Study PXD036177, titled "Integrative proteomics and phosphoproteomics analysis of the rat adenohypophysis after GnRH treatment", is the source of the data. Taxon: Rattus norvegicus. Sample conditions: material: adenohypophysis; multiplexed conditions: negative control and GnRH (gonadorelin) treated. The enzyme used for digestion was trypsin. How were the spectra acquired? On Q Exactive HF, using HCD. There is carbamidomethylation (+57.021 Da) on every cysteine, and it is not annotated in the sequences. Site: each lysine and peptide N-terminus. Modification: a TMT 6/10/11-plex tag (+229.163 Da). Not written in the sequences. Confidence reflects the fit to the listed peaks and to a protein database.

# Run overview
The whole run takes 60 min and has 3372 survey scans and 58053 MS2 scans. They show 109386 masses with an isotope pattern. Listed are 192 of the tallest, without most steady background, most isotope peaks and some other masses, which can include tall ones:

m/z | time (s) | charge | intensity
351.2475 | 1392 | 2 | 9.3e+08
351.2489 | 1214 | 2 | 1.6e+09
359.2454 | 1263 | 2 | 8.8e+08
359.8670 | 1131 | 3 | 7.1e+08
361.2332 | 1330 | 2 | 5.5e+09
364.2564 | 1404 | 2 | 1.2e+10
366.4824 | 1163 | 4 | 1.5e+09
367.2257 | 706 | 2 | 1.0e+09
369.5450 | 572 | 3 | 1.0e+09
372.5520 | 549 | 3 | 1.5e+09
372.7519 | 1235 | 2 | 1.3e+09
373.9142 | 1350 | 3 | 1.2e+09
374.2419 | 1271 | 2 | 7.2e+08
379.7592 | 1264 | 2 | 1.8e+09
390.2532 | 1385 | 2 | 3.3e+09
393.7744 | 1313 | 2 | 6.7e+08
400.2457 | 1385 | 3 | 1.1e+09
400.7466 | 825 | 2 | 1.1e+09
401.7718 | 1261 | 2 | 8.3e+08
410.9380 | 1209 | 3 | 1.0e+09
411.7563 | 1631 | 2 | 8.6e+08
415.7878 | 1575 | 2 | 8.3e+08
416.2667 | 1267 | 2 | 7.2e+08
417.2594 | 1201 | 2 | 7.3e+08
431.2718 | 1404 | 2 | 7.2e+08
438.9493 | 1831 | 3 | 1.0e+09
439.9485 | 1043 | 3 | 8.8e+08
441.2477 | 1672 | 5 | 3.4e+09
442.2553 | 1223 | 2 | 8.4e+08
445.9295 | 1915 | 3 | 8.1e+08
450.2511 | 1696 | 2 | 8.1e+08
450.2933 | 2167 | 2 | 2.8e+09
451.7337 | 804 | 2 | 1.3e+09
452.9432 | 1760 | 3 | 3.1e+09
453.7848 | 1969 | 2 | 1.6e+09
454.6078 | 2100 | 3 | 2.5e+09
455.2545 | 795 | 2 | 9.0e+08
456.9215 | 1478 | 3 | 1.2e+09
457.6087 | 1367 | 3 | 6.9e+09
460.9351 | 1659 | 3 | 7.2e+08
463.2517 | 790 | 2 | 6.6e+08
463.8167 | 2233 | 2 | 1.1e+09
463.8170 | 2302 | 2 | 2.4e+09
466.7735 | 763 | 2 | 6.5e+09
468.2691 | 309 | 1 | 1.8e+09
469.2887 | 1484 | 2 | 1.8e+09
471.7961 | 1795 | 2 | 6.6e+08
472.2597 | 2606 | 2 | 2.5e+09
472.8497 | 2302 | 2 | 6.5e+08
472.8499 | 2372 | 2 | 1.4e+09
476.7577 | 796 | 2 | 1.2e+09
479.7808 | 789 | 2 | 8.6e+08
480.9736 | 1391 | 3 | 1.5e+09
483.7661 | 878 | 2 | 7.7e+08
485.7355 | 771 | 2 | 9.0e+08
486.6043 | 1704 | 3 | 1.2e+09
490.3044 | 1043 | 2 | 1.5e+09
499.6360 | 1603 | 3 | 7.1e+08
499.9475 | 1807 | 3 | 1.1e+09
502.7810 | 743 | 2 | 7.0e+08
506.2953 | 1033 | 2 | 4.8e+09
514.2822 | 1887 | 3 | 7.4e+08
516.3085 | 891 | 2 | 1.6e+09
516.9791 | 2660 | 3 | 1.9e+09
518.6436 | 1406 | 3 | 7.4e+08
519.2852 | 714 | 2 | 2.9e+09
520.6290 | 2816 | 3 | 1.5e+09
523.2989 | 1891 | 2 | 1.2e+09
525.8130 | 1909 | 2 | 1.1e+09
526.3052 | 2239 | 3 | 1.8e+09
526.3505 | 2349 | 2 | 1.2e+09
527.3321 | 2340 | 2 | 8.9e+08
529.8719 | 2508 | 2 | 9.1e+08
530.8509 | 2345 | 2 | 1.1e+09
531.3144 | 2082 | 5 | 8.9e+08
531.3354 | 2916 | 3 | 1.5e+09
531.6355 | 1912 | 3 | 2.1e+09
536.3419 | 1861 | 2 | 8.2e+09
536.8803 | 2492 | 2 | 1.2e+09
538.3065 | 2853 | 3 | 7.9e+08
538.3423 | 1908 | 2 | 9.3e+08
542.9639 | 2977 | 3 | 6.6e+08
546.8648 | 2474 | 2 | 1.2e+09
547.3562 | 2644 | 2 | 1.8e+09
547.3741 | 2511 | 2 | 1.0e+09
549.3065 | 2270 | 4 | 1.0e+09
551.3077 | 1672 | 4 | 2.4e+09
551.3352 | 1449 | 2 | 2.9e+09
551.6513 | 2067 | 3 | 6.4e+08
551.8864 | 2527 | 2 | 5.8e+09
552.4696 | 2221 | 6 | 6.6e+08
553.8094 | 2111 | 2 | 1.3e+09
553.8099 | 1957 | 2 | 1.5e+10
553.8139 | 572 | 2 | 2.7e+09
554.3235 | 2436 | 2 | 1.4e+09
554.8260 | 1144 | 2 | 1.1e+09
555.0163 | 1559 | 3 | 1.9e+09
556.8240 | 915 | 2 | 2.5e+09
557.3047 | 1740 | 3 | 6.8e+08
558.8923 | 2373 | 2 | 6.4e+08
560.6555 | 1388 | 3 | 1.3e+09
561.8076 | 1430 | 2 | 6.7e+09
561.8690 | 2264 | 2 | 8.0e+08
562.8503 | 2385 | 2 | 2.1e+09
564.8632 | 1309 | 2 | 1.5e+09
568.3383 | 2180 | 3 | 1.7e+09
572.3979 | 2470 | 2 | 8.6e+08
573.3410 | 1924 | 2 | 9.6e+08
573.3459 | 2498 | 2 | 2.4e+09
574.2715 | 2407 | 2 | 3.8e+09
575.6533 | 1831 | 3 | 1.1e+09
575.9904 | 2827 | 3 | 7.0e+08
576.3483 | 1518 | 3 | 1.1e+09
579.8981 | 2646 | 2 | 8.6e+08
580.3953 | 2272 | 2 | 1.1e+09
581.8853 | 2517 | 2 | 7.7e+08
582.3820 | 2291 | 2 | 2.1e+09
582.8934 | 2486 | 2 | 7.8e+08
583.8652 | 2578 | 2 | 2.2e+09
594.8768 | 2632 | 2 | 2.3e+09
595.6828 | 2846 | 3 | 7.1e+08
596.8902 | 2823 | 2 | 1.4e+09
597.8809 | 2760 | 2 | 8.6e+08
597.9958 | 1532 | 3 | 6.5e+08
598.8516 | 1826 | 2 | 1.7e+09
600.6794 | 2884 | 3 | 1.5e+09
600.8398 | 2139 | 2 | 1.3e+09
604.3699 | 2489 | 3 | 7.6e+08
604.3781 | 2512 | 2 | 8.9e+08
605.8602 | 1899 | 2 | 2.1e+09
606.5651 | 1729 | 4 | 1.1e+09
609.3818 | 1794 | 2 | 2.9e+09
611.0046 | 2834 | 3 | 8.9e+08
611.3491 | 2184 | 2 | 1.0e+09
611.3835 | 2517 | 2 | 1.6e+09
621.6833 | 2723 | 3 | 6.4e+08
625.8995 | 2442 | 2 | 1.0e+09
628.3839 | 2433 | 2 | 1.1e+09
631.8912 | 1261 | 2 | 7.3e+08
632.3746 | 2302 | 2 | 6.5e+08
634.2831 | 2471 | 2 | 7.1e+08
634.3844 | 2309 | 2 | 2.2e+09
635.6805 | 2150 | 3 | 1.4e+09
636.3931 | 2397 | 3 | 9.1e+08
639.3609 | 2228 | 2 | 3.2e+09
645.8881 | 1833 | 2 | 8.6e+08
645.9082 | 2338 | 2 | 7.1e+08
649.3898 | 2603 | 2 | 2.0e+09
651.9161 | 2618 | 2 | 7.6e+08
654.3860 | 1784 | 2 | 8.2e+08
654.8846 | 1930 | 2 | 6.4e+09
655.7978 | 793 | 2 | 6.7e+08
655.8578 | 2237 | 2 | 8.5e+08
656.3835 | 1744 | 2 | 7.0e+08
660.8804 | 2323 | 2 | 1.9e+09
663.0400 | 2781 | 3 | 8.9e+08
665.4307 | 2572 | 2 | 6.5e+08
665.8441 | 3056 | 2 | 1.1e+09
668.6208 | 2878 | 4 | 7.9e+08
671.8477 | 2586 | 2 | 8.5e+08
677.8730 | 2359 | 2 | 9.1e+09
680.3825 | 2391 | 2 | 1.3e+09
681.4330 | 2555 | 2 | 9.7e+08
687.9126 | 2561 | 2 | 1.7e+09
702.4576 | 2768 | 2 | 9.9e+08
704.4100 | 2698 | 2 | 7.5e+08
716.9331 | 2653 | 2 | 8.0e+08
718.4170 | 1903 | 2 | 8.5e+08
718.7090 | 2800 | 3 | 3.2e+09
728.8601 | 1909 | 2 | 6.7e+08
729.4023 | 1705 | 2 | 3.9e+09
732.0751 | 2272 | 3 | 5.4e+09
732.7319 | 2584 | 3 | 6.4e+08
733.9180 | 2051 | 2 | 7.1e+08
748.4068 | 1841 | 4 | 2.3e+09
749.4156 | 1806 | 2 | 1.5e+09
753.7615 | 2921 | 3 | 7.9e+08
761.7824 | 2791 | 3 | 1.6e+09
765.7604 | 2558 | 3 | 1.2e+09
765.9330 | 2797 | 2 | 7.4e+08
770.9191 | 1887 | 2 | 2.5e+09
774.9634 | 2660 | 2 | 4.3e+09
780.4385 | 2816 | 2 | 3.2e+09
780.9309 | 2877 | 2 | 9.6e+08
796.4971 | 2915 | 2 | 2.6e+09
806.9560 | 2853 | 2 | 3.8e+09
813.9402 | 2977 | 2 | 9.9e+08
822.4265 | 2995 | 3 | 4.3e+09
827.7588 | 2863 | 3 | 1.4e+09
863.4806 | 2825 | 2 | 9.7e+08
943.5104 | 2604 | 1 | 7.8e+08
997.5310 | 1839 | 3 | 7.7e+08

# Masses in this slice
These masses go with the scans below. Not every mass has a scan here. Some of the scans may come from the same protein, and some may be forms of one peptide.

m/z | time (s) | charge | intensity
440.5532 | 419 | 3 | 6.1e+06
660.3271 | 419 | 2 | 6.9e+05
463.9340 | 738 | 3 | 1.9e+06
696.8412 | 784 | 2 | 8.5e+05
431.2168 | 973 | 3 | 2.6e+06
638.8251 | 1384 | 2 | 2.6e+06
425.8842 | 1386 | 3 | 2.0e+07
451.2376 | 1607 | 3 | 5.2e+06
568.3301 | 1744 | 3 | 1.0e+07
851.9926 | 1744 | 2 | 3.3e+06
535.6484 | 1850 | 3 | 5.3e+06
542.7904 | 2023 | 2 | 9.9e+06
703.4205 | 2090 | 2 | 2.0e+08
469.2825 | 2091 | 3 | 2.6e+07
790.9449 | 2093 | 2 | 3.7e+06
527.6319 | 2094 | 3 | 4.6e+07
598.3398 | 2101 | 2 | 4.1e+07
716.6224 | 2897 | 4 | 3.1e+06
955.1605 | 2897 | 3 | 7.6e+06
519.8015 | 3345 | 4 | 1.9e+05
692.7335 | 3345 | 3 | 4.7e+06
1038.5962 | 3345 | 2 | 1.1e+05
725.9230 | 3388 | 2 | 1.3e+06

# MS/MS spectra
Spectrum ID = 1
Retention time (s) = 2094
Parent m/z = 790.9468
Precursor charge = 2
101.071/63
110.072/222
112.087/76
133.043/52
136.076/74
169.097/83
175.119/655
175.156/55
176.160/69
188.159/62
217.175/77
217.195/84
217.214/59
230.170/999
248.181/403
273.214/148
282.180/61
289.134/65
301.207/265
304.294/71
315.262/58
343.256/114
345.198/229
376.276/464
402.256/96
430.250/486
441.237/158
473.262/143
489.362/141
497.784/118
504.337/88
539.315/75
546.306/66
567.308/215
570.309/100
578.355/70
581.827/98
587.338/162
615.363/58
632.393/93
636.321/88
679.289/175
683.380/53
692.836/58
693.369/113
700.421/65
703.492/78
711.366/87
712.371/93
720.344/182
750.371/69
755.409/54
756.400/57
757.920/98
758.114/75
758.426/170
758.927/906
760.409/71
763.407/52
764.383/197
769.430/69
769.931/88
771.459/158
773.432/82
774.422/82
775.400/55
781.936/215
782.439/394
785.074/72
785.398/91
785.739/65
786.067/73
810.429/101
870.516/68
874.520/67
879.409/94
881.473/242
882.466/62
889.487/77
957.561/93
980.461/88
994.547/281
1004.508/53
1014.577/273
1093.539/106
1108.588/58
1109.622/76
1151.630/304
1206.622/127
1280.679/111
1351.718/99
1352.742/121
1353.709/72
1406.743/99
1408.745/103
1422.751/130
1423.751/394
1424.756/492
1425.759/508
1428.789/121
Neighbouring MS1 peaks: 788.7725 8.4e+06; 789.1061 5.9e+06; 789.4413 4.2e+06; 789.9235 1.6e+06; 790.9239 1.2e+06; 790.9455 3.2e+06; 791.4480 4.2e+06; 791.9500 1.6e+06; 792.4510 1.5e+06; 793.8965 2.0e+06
Best match: AEHGSVALPAIMR
Match confidence: almost certain
From: Talin 1 (Tln1, G3V852)
Peak assignments: 110.072 is imm(H), 112.087 is imm(R-NH3), 175.119 is y1, 230.170 is whole tag, 273.214 is a1, 282.180 is internal ALP, 289.134 is y2-NH3, 301.207 is b1, 402.256 is a2, 430.250 is b2, 441.237 is b7++, 473.262 is y4-NH3, 497.784 is b8++, 539.315 is a3, 546.306 is b9++, 567.308 is b3, 570.309 is y5-NH3, 581.827 is b10++, 587.338 is y5, 683.380 is y6-NH3, 700.421 is y6, 711.366 is b5, 771.459 is y7, 781.936 is parent-H2O++, 782.439 is parent-NH3++, 810.429 is b6, 870.516 is y8, 881.473 is b7, 957.561 is y9, 994.547 is b8, 1014.577 is y10, 1151.630 is y11, 1280.679 is y12, 1406.743 is b12

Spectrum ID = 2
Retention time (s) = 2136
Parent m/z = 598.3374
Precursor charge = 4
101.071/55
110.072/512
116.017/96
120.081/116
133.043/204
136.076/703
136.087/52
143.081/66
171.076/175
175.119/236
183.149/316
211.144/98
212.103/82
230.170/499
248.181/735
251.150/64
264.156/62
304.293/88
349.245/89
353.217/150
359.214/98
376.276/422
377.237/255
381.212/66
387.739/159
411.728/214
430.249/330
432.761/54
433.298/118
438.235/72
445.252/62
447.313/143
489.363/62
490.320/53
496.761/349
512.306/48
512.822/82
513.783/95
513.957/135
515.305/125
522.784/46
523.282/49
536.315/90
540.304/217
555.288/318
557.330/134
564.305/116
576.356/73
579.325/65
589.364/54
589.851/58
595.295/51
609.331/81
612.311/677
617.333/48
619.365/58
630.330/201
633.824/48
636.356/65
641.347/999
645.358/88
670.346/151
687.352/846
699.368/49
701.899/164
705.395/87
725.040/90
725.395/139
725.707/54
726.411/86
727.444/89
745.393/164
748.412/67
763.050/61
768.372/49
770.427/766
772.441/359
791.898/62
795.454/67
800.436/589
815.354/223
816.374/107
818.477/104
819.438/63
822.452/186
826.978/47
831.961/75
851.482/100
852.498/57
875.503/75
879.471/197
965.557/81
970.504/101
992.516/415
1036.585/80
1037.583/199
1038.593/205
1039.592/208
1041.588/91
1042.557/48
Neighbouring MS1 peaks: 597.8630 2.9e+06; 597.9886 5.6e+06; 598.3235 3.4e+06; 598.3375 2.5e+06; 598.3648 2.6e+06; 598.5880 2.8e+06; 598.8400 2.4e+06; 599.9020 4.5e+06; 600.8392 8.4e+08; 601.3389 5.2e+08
Best match: EAAEGLRMATNAAAQNAIK picked at isotope +2
Match confidence: about even
From: Talin 1 (Tln1, G3V852), if the peptide is right
Peak assignments: 101.071 is imm(Q), 230.170 is whole tag, 359.214 is b1, 376.276 is y1, 430.249 is b2, 489.363 is y2, 630.330 is b4, 687.352 is b5, 772.441 is a6, 800.436 is b6, 851.482 is y14++

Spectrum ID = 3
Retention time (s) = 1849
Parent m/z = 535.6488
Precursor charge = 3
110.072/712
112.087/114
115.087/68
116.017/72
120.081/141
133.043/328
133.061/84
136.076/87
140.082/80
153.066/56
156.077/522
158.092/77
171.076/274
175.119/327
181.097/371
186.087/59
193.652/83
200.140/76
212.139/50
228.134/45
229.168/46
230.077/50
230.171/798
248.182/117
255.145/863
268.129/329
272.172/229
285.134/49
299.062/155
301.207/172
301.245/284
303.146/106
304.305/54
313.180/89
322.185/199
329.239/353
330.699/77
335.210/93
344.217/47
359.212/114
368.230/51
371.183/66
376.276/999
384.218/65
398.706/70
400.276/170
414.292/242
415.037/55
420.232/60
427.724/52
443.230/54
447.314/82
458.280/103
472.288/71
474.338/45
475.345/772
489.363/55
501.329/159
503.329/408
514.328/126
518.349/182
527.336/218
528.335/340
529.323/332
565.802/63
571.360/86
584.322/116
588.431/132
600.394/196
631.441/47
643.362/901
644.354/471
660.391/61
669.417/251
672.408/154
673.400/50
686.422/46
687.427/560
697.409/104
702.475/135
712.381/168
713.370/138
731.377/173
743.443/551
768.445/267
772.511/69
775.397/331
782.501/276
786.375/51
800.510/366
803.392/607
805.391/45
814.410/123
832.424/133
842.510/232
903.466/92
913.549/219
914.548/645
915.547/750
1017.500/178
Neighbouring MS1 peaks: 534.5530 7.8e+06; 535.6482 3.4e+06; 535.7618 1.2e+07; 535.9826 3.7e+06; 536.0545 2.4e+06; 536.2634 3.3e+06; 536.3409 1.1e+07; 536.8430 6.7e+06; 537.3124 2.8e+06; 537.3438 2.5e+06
Best match: EVAN(+0.98)STANLVK
Match confidence: more likely than not
From: Talin 1 (Tln1, G3V852), if the peptide is right
Peak assignments: 230.171 is whole tag, 359.212 is b1, 376.276 is y1, 458.280 is b2, 472.288 is y7-H2O++, 475.345 is y2, 501.329 is a3, 529.323 is b3, 588.431 is y3, 644.354 is b4, 702.475 is y4, 713.370 is b5-H2O, 731.377 is b5, 814.410 is b6-H2O, 832.424 is b6, 903.466 is b7, 1017.500 is b8

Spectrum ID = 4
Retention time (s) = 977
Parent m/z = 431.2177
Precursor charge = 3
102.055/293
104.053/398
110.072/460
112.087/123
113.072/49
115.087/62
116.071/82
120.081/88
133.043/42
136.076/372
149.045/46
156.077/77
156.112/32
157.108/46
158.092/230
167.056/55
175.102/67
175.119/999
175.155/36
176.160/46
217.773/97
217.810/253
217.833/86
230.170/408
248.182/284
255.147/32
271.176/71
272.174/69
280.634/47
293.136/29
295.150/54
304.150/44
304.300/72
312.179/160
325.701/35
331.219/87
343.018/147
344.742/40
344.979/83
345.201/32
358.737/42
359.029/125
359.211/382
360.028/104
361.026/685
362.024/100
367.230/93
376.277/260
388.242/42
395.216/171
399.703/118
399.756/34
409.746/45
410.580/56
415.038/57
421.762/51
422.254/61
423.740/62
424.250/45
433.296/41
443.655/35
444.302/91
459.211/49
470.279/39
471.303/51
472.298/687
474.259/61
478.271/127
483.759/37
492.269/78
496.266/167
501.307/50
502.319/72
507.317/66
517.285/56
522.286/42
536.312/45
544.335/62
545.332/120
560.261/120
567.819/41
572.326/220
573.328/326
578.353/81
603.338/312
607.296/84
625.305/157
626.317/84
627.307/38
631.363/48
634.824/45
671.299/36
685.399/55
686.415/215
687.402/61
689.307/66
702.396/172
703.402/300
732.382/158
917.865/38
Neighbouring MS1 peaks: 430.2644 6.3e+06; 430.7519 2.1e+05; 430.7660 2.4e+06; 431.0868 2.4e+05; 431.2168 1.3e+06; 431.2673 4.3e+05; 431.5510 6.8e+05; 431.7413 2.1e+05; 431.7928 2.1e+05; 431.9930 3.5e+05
Best match: ELMETM(+15.99)HR
Match confidence: almost certain
From: Vacuolar protein sorting-associated protein 28 homolog (Vps28, B5DEN9)
Peak assignments: 102.055 is imm(E), 104.053 is imm(M), 110.072 is imm(H), 112.087 is imm(R-NH3), 157.108 is y1-H2O, 158.092 is y1-NH3, 175.119 is y1, 230.170 is whole tag, 280.634 is y4++, 295.150 is y2-NH3, 312.179 is y2, 331.219 is a1, 359.211 is b1, 395.216 is y3-CH4SO, 444.302 is a2, 459.211 is y3, 472.298 is b2, 496.266 is y4-CH4SO, 560.261 is y4, 603.338 is b3, 625.305 is y5-CH4SO, 671.299 is y5-H2O, 689.307 is y5, 732.382 is b4

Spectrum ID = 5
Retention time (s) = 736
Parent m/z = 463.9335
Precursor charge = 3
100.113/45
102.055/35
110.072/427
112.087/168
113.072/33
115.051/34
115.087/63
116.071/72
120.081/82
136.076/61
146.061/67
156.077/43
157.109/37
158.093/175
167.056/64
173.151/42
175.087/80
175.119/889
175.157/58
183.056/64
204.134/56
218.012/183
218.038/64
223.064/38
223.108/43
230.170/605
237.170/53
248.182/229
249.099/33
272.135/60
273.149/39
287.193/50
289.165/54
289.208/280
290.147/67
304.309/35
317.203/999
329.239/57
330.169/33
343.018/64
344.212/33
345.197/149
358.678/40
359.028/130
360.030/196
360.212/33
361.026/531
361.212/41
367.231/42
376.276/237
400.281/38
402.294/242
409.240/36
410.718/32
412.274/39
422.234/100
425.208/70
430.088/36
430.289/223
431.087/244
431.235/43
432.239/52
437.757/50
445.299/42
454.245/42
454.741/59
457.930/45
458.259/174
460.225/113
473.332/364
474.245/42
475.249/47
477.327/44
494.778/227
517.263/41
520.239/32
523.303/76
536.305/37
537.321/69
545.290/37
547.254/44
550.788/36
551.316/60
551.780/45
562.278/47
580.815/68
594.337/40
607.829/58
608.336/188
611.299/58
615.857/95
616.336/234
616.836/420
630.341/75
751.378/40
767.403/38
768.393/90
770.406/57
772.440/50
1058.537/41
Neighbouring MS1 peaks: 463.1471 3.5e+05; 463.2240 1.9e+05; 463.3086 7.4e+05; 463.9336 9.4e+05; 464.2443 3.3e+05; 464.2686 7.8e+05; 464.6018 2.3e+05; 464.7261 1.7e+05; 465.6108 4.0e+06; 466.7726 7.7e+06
Best match: DDKGNLNR
Match confidence: almost certain
From: Vacuolar protein sorting-associated protein 28 homolog (Vps28, B5DEN9)
Peak assignments: 112.087 is imm(R-NH3), 157.109 is y1-H2O, 158.093 is y1-NH3, 175.119 is y1, 230.170 is whole tag, 272.135 is y2-NH3, 289.165 is y2, 317.203 is a1, 345.197 is b1, 409.240 is b3++, 437.757 is b4++, 457.930 is parent-H2O+++, 458.259 is parent-NH3+++, 460.225 is b2, 494.778 is b5++, 523.303 is y7++, 551.316 is b6++, 608.336 is b7++

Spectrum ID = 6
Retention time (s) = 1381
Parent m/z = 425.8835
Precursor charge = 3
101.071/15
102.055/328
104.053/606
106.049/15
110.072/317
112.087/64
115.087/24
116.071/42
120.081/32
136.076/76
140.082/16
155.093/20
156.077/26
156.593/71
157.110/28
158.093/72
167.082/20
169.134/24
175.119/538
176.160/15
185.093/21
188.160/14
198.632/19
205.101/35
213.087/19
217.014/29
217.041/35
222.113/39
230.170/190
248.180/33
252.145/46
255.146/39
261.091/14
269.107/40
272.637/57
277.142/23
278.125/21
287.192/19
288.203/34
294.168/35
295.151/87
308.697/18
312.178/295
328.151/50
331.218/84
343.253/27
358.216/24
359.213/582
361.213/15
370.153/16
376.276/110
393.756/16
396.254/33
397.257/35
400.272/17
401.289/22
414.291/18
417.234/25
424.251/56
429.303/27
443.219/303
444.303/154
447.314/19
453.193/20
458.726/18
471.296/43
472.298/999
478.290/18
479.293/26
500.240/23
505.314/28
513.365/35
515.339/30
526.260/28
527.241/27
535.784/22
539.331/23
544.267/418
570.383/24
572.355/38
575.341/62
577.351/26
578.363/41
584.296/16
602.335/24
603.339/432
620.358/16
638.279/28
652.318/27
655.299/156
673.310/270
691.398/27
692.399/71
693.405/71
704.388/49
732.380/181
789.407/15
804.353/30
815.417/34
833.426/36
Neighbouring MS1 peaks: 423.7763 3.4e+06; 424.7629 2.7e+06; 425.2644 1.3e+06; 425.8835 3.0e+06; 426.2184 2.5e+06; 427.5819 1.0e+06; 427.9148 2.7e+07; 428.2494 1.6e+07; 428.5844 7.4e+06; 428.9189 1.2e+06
Relative to scan 4, this peptide measures about 16.00 Da lighter. Recurring here: scan 4's b1, b2, b3, b4, y1 and y2. Moved by the same mass, divided by the ion's charge: scan 4's y3 to 443.219, y4 to 544.267, y4++ to 272.637, y5 to 673.310.
Best match: ELMETMHR
Match confidence: almost certain
From: Vacuolar protein sorting-associated protein 28 homolog (Vps28, B5DEN9)
Peak assignments: 102.055 is imm(E), 104.053 is imm(M), 110.072 is imm(H), 112.087 is imm(R-NH3), 156.593 is y2++, 157.110 is y1-H2O, 158.093 is y1-NH3, 175.119 is y1, 222.113 is y3++, 230.170 is whole tag, 261.091 is internal ME, 269.107 is internal MH, 272.637 is y4++, 294.168 is y2-H2O, 295.151 is y2-NH3, 312.178 is y2, 328.151 is y5-H2O++, 331.218 is a1, 359.213 is b1, 370.153 is internal TMH, 443.219 is y3, 444.303 is a2, 472.298 is b2, 526.260 is y4-H2O, 527.241 is y4-NH3, 544.267 is y4, 575.341 is a3, 603.339 is b3, 655.299 is y5-H2O, 673.310 is y5, 704.388 is a4, 732.380 is b4, 804.353 is y6, 815.417 is b5-H2O, 833.426 is b5

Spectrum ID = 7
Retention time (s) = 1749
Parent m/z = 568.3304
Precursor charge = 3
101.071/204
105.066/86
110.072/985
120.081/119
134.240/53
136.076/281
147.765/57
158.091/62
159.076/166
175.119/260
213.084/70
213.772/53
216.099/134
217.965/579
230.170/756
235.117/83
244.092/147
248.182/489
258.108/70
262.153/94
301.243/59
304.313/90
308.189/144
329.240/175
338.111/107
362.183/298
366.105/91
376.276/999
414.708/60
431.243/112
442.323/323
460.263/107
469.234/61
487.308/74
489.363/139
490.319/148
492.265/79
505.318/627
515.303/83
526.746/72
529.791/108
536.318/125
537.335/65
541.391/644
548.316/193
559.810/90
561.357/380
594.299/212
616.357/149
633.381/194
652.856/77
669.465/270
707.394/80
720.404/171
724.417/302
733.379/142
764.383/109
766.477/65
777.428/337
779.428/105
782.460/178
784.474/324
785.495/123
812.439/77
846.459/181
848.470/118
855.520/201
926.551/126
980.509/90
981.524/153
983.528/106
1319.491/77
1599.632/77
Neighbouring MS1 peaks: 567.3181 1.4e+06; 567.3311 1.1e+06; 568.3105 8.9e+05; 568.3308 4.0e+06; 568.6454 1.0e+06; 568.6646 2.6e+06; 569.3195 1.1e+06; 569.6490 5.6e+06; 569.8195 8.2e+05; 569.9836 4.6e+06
Best match: VLVQN(+0.98)AAGSQEK
Match confidence: highly likely
Not ruled out: VLVQ(+0.98)NAAGSQEK [less likely]
Same sequence; the site is what is uncertain.
From: Talin 1 (Tln1, G3V852)
Peak assignments for the first candidate: 101.071 is imm(Q), 216.099 is internal AGS, 230.170 is whole tag, 258.108 is internal N(+0.98)AA, 301.243 is a1, 308.189 is y3-H2O++, 329.240 is b1, 376.276 is y1, 442.323 is b2, 460.263 is y7++, 487.308 is y2-H2O, 505.318 is y2, 541.391 is b3, 616.357 is y3-NH3, 633.381 is y3, 720.404 is y4, 766.477 is b5-H2O, 777.428 is y5, 784.474 is b5, 848.470 is y6, 855.520 is b6, 926.551 is b7

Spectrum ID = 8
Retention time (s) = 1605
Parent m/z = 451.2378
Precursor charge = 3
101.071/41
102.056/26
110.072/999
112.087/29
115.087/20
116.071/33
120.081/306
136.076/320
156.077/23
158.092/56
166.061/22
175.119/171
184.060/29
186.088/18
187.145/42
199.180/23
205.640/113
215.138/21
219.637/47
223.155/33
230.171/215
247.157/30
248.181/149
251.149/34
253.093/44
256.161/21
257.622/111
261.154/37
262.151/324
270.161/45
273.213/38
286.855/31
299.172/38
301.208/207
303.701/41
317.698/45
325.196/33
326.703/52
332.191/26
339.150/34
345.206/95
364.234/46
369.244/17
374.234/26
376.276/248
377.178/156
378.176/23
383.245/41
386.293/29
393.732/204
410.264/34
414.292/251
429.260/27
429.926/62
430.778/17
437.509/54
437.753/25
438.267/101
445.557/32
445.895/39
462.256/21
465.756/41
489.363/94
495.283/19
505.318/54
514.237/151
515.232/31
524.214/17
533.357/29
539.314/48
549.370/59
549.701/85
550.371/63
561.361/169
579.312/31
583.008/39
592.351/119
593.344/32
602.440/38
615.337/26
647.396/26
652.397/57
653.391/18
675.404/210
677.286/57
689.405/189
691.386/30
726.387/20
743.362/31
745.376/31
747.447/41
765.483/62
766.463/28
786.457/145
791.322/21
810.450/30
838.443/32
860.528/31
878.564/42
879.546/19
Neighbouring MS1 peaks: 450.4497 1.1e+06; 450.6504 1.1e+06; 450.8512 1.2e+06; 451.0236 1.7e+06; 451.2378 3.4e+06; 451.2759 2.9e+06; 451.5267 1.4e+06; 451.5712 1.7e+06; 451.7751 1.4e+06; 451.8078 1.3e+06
Best match: ALFNYHDSR
Match confidence: almost certain
From: Septin-10 (Septin10, Q5PQK1)
Peak assignments: 110.072 is imm(H), 112.087 is imm(R-NH3), 120.081 is imm(F), 136.076 is imm(Y), 158.092 is y1-NH3, 175.119 is y1, 230.171 is whole tag, 253.093 is internal HD, 257.622 is y4++, 262.151 is y2, 273.213 is a1, 301.208 is b1, 339.150 is y5++, 377.178 is y3, 386.293 is a2, 414.292 is b2, 445.557 is parent-NH3+++, 445.895 is parent-NH3+++ isotope, 514.237 is y4, 561.361 is b3, 675.404 is b4
Probably mixed in: AHTLILHPPSEK (4+, m/z 451.02): 376.276 is y1, 438.267 is b2, 505.318 is y2, 539.314 is b3, 592.351 is y3, 652.397 is b4, 689.405 is y4, 765.483 is b5, 786.457 is y5, 878.564 is b6

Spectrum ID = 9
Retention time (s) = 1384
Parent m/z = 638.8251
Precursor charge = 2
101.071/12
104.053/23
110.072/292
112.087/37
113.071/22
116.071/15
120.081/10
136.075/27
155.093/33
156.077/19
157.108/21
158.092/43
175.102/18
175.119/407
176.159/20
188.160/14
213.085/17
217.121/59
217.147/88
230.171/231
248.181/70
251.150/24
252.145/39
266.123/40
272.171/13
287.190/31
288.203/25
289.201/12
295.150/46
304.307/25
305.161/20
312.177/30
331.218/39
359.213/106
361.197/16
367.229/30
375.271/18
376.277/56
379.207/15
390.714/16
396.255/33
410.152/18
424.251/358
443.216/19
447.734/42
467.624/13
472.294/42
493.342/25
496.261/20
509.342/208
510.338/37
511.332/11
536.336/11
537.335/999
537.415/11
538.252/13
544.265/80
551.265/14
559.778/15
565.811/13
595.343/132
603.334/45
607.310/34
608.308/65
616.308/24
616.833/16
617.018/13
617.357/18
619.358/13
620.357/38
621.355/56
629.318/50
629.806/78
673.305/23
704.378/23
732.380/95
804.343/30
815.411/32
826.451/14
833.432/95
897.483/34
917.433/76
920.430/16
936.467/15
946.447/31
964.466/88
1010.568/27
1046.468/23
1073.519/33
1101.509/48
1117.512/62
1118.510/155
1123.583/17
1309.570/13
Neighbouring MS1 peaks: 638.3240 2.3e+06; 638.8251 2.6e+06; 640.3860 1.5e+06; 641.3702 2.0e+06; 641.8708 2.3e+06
Best match: ELMETMHR picked at isotope +1
Match confidence: almost certain
From: Vacuolar protein sorting-associated protein 28 homolog (Vps28, B5DEN9)
Peak assignments: 104.053 is imm(M), 110.072 is imm(H), 112.087 is imm(R-NH3), 157.108 is y1-H2O, 158.092 is y1-NH3, 175.119 is y1, 230.171 is whole tag, 295.150 is y2-NH3, 312.177 is y2, 331.218 is a1, 359.213 is b1, 443.216 is y3, 472.294 is b2, 544.265 is y4, 551.265 is b7++, 603.334 is b3, 629.318 is parent-H2O++, 629.806 is parent-NH3++, 673.305 is y5, 704.378 is a4, 732.380 is b4, 804.343 is y6, 815.411 is b5-H2O, 833.432 is b5, 917.433 is y7, 936.467 is a6, 946.447 is b6-H2O, 964.466 is b6, 1101.509 is b7

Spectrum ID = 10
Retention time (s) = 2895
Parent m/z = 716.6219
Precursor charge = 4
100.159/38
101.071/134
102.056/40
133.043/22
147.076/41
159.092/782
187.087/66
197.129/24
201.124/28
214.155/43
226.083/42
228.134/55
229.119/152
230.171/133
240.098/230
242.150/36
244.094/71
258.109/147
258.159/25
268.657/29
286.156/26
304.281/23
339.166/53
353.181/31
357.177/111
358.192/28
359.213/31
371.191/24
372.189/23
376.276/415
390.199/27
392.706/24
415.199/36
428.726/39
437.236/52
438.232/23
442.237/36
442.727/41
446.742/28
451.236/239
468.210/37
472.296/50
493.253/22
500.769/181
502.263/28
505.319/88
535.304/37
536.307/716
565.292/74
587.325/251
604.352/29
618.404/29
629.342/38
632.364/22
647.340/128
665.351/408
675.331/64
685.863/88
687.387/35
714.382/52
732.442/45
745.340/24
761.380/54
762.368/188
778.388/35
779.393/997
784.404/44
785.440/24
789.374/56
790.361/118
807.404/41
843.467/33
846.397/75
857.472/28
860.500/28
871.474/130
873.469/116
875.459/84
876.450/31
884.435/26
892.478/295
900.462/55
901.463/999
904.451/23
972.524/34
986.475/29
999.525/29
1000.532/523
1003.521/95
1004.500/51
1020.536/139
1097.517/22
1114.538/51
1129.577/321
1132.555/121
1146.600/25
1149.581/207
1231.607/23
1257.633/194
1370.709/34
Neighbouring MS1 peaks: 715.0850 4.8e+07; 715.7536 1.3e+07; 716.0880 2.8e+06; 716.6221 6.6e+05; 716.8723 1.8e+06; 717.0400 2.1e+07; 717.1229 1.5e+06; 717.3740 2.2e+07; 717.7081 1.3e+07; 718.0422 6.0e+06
Best match: AQEACGPLEM(+15.99)DSALSVVQNLEK
Match confidence: highly likely
From: Talin 1 (Tln1, G3V852)
Peak assignments: 101.071 is imm(Q), 102.056 is imm(E), 133.043 is imm(C(cam)), 230.171 is whole tag, 376.276 is y1, 505.319 is y2, 618.404 is y3, 629.342 is b4, 732.442 is y4, 761.380 is a5, 789.374 is b5, 843.467 is y5-NH3, 846.397 is b6, 860.500 is y5, 1000.532 is y16-H2O++
Probably mixed in: ELDQWVEQLNECK (3+, m/z 717.04): 472.296 is b2, 536.307 is y2, 587.325 is b3, 665.351 is y3, 779.393 is y4, 892.478 is y5, 901.463 is b5, 1020.536 is y6, 1129.577 is b7, 1149.581 is y7, 1257.633 is b8, 1370.709 is b9

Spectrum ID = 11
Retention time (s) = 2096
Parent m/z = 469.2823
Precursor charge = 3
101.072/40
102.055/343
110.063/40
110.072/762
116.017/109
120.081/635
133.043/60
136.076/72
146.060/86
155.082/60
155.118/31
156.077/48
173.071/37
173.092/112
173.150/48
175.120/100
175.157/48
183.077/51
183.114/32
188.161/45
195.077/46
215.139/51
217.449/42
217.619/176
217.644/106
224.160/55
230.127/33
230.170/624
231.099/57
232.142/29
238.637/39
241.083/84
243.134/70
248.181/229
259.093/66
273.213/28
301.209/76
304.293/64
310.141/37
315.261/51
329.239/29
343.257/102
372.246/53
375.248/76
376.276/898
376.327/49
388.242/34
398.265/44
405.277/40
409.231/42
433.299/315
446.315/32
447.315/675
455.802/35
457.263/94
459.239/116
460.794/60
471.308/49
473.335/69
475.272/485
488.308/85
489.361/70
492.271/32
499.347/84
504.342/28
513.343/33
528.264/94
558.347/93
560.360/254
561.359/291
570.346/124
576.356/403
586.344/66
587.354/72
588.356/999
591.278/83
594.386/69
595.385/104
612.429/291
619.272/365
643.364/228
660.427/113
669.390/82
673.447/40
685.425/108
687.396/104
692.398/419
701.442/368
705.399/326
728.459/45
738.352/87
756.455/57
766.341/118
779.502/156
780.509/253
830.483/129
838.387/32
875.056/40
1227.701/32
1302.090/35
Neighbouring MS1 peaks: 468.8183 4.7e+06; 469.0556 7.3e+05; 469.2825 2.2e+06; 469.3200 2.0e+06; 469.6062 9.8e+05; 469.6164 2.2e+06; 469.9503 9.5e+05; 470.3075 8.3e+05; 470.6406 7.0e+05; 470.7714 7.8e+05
Best match: ASSLIEEAK
Match confidence: almost certain
From: Talin 1 (Tln1, G3V852)
Peak assignments: 102.055 is imm(E), 224.160 is y2++, 230.170 is whole tag, 273.213 is a1, 301.209 is b1, 376.276 is y1, 388.242 is b2, 447.315 is y2, 457.263 is b3-H2O, 475.272 is b3, 558.347 is y3-H2O, 560.360 is a4, 570.346 is b4-H2O, 576.356 is y3, 588.356 is b4, 673.447 is a5, 701.442 is b5, 705.399 is y4, 830.483 is b6

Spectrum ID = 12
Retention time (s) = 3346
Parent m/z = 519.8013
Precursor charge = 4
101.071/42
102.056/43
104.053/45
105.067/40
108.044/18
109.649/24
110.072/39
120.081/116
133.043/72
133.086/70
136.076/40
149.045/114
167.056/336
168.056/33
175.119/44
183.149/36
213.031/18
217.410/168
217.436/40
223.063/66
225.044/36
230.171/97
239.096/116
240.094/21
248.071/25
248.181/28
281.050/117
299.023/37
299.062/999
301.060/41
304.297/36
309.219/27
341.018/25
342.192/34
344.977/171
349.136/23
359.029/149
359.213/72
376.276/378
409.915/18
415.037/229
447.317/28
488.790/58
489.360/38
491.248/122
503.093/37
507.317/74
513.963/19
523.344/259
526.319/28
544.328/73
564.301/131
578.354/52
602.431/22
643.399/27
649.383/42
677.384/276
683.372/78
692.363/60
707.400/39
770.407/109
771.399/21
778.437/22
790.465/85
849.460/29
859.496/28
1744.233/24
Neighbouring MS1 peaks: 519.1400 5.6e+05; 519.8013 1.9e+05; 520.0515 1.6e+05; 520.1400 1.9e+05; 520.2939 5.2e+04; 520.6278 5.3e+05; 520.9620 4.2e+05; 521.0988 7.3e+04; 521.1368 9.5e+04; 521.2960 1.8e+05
Best match: VAGSVTELIQAAEAMK
Match confidence: highly likely
From: Talin 1 (Tln1, G3V852)
Peak assignments: 101.071 is imm(Q), 102.056 is imm(E), 104.053 is imm(M), 230.171 is whole tag, 376.276 is y1, 507.317 is y2, 526.319 is b4-H2O, 544.328 is b4, 578.354 is y3, 643.399 is b5, 707.400 is y4, 778.437 is y5, 849.460 is y6
Probably mixed in: NYGLLSCFK (3+, m/z 520.63): 523.344 is y2, 564.301 is b3, 677.384 is b4, 683.372 is y3, 770.407 is y4, 790.465 is b5

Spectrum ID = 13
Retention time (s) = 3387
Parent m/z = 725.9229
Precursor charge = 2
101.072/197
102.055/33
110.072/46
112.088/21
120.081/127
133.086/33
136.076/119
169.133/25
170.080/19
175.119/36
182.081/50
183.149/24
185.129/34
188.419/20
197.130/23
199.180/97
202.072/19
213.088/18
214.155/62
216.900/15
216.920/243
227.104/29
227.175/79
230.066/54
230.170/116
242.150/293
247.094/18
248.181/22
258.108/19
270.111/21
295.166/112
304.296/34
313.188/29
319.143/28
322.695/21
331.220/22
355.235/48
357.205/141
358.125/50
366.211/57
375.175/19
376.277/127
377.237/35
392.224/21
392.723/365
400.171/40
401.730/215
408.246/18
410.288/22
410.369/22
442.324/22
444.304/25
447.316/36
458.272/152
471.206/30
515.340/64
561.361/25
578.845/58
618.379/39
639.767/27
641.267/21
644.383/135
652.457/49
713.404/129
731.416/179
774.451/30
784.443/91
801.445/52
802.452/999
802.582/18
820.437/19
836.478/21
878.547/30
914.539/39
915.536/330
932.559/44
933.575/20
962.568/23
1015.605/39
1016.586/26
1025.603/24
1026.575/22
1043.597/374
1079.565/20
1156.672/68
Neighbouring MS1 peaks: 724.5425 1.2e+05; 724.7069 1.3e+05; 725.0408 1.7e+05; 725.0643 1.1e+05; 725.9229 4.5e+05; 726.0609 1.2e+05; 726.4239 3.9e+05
Best match: TLAESALQLLY
Match confidence: almost certain
From: Talin 1 (Tln1, G3V852)
Peak assignments: 101.072 is imm(Q), 102.055 is imm(E), 136.076 is imm(Y), 182.081 is y1, 185.129 is internal LA, 199.180 is internal LL-CO, 214.155 is internal LQ-CO, 227.175 is internal LL, 230.170 is whole tag, 242.150 is internal LQ, 295.166 is y2, 313.188 is internal ALQ, 331.220 is b1, 355.235 is internal LQL, 408.246 is y3, 444.304 is b2, 515.340 is b3, 644.383 is b4, 713.404 is b5-H2O, 731.416 is b5, 784.443 is b6-H2O, 802.452 is b6, 915.536 is b7, 1015.605 is a8, 1026.575 is b8-NH3, 1043.597 is b8, 1156.672 is b9

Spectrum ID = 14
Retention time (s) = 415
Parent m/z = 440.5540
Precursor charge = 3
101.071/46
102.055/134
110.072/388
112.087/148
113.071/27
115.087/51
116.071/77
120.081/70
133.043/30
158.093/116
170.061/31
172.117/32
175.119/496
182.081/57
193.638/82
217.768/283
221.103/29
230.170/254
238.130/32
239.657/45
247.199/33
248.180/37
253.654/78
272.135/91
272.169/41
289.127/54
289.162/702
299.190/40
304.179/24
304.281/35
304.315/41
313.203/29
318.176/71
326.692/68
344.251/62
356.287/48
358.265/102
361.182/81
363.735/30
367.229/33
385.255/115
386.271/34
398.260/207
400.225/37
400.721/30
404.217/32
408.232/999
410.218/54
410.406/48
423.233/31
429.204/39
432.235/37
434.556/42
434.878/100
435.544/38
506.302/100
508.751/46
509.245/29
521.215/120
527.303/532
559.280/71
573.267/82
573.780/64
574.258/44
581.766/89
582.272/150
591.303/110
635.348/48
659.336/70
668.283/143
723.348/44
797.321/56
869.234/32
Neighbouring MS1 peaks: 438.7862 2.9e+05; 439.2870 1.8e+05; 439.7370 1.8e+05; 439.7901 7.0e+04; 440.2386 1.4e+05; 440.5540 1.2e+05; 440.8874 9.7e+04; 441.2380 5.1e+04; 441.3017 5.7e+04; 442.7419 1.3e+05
Best match: RHEFCGER
Match confidence: almost certain
From: Septin-10 (Septin10, Q5PQK1)
Peak assignments: 102.055 is imm(E), 110.072 is imm(H), 112.087 is imm(R-NH3), 120.081 is imm(F), 133.043 is imm(C(cam)), 158.093 is y1-NH3, 175.119 is y1, 193.638 is b1++, 230.170 is whole tag, 253.654 is b2-NH3++, 318.176 is b3-NH3++, 326.692 is b3++, 361.182 is y3, 386.271 is b1, 400.225 is b4++, 434.556 is parent-H2O+++, 434.878 is parent-NH3+++, 506.302 is b2-NH3, 508.751 is b6++, 521.215 is y4, 573.267 is b7++, 635.348 is b3-NH3, 668.283 is y5, 797.321 is y6

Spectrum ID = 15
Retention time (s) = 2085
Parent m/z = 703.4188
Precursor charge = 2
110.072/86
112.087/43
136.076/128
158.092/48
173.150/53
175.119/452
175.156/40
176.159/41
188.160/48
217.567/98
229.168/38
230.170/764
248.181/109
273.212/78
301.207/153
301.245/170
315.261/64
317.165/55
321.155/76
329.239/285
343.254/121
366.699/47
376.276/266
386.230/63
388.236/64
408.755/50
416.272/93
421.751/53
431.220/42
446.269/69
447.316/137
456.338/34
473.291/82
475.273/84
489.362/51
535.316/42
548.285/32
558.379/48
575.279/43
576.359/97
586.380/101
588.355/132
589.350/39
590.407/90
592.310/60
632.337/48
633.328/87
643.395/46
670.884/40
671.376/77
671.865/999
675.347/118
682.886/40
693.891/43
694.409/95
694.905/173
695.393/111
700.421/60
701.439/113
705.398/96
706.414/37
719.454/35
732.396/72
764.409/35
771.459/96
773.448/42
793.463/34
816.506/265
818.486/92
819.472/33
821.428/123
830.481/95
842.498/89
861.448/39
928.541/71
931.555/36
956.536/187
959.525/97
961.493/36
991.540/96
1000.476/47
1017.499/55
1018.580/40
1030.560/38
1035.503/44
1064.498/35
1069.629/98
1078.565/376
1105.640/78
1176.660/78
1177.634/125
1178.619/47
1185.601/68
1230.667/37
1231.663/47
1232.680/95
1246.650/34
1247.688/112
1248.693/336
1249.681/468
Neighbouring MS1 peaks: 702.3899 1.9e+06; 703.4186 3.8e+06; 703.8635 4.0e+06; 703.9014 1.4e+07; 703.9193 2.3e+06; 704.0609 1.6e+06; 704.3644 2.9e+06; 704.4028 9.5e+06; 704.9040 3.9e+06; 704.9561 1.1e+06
The same neutral mass as scan 11, at another charge and at about the same time. The peaks in common include that scan's b3, b4, b5, b6, y1, y2, y3 and y4.
Best match: ASSLIEEAK
Match confidence: almost certain
From: Talin 1 (Tln1, G3V852)
Peak assignments: 230.170 is whole tag, 273.212 is a1, 301.207 is b1, 376.276 is y1, 388.236 is b2, 447.316 is y2, 475.273 is b3, 576.359 is y3, 588.355 is b4, 694.409 is parent-H2O++, 694.905 is parent-NH3++, 701.439 is b5, 705.398 is y4, 818.486 is y5, 830.481 is b6, 931.555 is y6, 959.525 is b7, 1030.560 is b8, 1105.640 is y8
Probably mixed in: VSGIGGAANLYR (2+, m/z 703.90): 175.119 is y1, 416.272 is b2, 473.291 is b3, 586.380 is b4, 643.395 is b5, 700.421 is b6, 764.409 is y7, 771.459 is b7, 821.428 is y8, 842.498 is b8, 956.536 is b9, 1078.565 is y11, 1232.680 is b11

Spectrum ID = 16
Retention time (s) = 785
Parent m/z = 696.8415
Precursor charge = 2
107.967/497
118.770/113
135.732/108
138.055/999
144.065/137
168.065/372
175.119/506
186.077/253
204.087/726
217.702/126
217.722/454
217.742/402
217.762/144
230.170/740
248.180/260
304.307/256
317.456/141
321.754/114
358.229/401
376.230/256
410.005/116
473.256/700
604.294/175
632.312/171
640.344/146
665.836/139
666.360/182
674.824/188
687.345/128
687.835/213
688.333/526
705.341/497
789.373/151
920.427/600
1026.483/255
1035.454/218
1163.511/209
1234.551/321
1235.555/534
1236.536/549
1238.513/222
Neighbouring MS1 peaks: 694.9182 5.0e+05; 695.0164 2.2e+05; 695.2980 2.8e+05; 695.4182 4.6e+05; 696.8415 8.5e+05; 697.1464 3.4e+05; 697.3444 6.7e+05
Best match: QDMTPGGTSGGR
Match confidence: highly likely
From: LDL receptor related protein 10 (Lrp10, F7F3K1)
Peak assignments: 175.119 is y1, 230.170 is whole tag, 358.229 is b1, 473.256 is b2, 604.294 is b3, 687.835 is parent-H2O++, 688.333 is y8, 705.341 is b4, 920.427 is y10, 1035.454 is y11

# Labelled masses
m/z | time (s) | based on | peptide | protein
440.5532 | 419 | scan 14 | RHEFCGER | Septin10
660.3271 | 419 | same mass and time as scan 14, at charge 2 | RHEFCGER | Septin10
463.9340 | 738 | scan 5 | DDKGNLNR | Vps28
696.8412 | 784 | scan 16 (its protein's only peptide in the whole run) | QDMTPGGTSGGR | Lrp10 (rests on one peptide)
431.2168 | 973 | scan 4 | ELMETM(+15.99)HR | Vps28
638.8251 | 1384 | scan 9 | ELMETMHR picked at isotope +1 | Vps28
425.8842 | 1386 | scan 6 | ELMETMHR | Vps28
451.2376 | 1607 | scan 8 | ALFNYHDSR | Septin10
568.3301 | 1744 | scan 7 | VLVQN(+0.98)AAGSQEK (site uncertain) | Tln1
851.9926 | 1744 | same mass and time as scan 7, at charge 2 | VLVQN(+0.98)AAGSQEK (site uncertain) | Tln1
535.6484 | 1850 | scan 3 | EVAN(+0.98)STANLVK (uncertain) | Tln1, if the peptide is right
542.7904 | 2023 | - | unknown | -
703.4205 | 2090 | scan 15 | ASSLIEEAK | Tln1
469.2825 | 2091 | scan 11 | ASSLIEEAK | Tln1
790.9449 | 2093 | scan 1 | AEHGSVALPAIMR | Tln1
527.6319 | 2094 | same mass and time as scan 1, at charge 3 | AEHGSVALPAIMR | Tln1
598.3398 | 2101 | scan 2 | EAAEGLRMATNAAAQNAIK picked at isotope +2 (uncertain) | Tln1, if the peptide is right
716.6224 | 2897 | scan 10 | AQEACGPLEM(+15.99)DSALSVVQNLEK | Tln1
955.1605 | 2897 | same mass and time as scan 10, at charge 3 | AQEACGPLEM(+15.99)DSALSVVQNLEK | Tln1
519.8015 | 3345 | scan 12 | VAGSVTELIQAAEAMK | Tln1
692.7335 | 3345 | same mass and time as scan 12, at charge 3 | VAGSVTELIQAAEAMK | Tln1
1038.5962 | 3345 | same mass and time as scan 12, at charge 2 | VAGSVTELIQAAEAMK | Tln1
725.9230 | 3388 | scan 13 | TLAESALQLLY | Tln1

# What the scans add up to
- Scans 1, 7, 10, 11, 12, 13 and 15: 6 peptides of Talin 1 (Tln1, G3V852). These scans cover residues 491-503, 1090-1111, 1211-1219, 1816-1826, 2081-2092 and 2325-2340 of its 2590 residues. Scans 2 and 3 may belong here too.
- Scans 4, 5, 6 and 9: 2 peptides of Vacuolar protein sorting-associated protein 28 homolog (Vps28, B5DEN9). These scans cover residues 127-134 and 166-173 of its 228 residues.
- Scans 8 and 14: 2 peptides of Septin-10 (Septin10, Q5PQK1). These scans cover residues 140-148 and 329-336 of its 456 residues.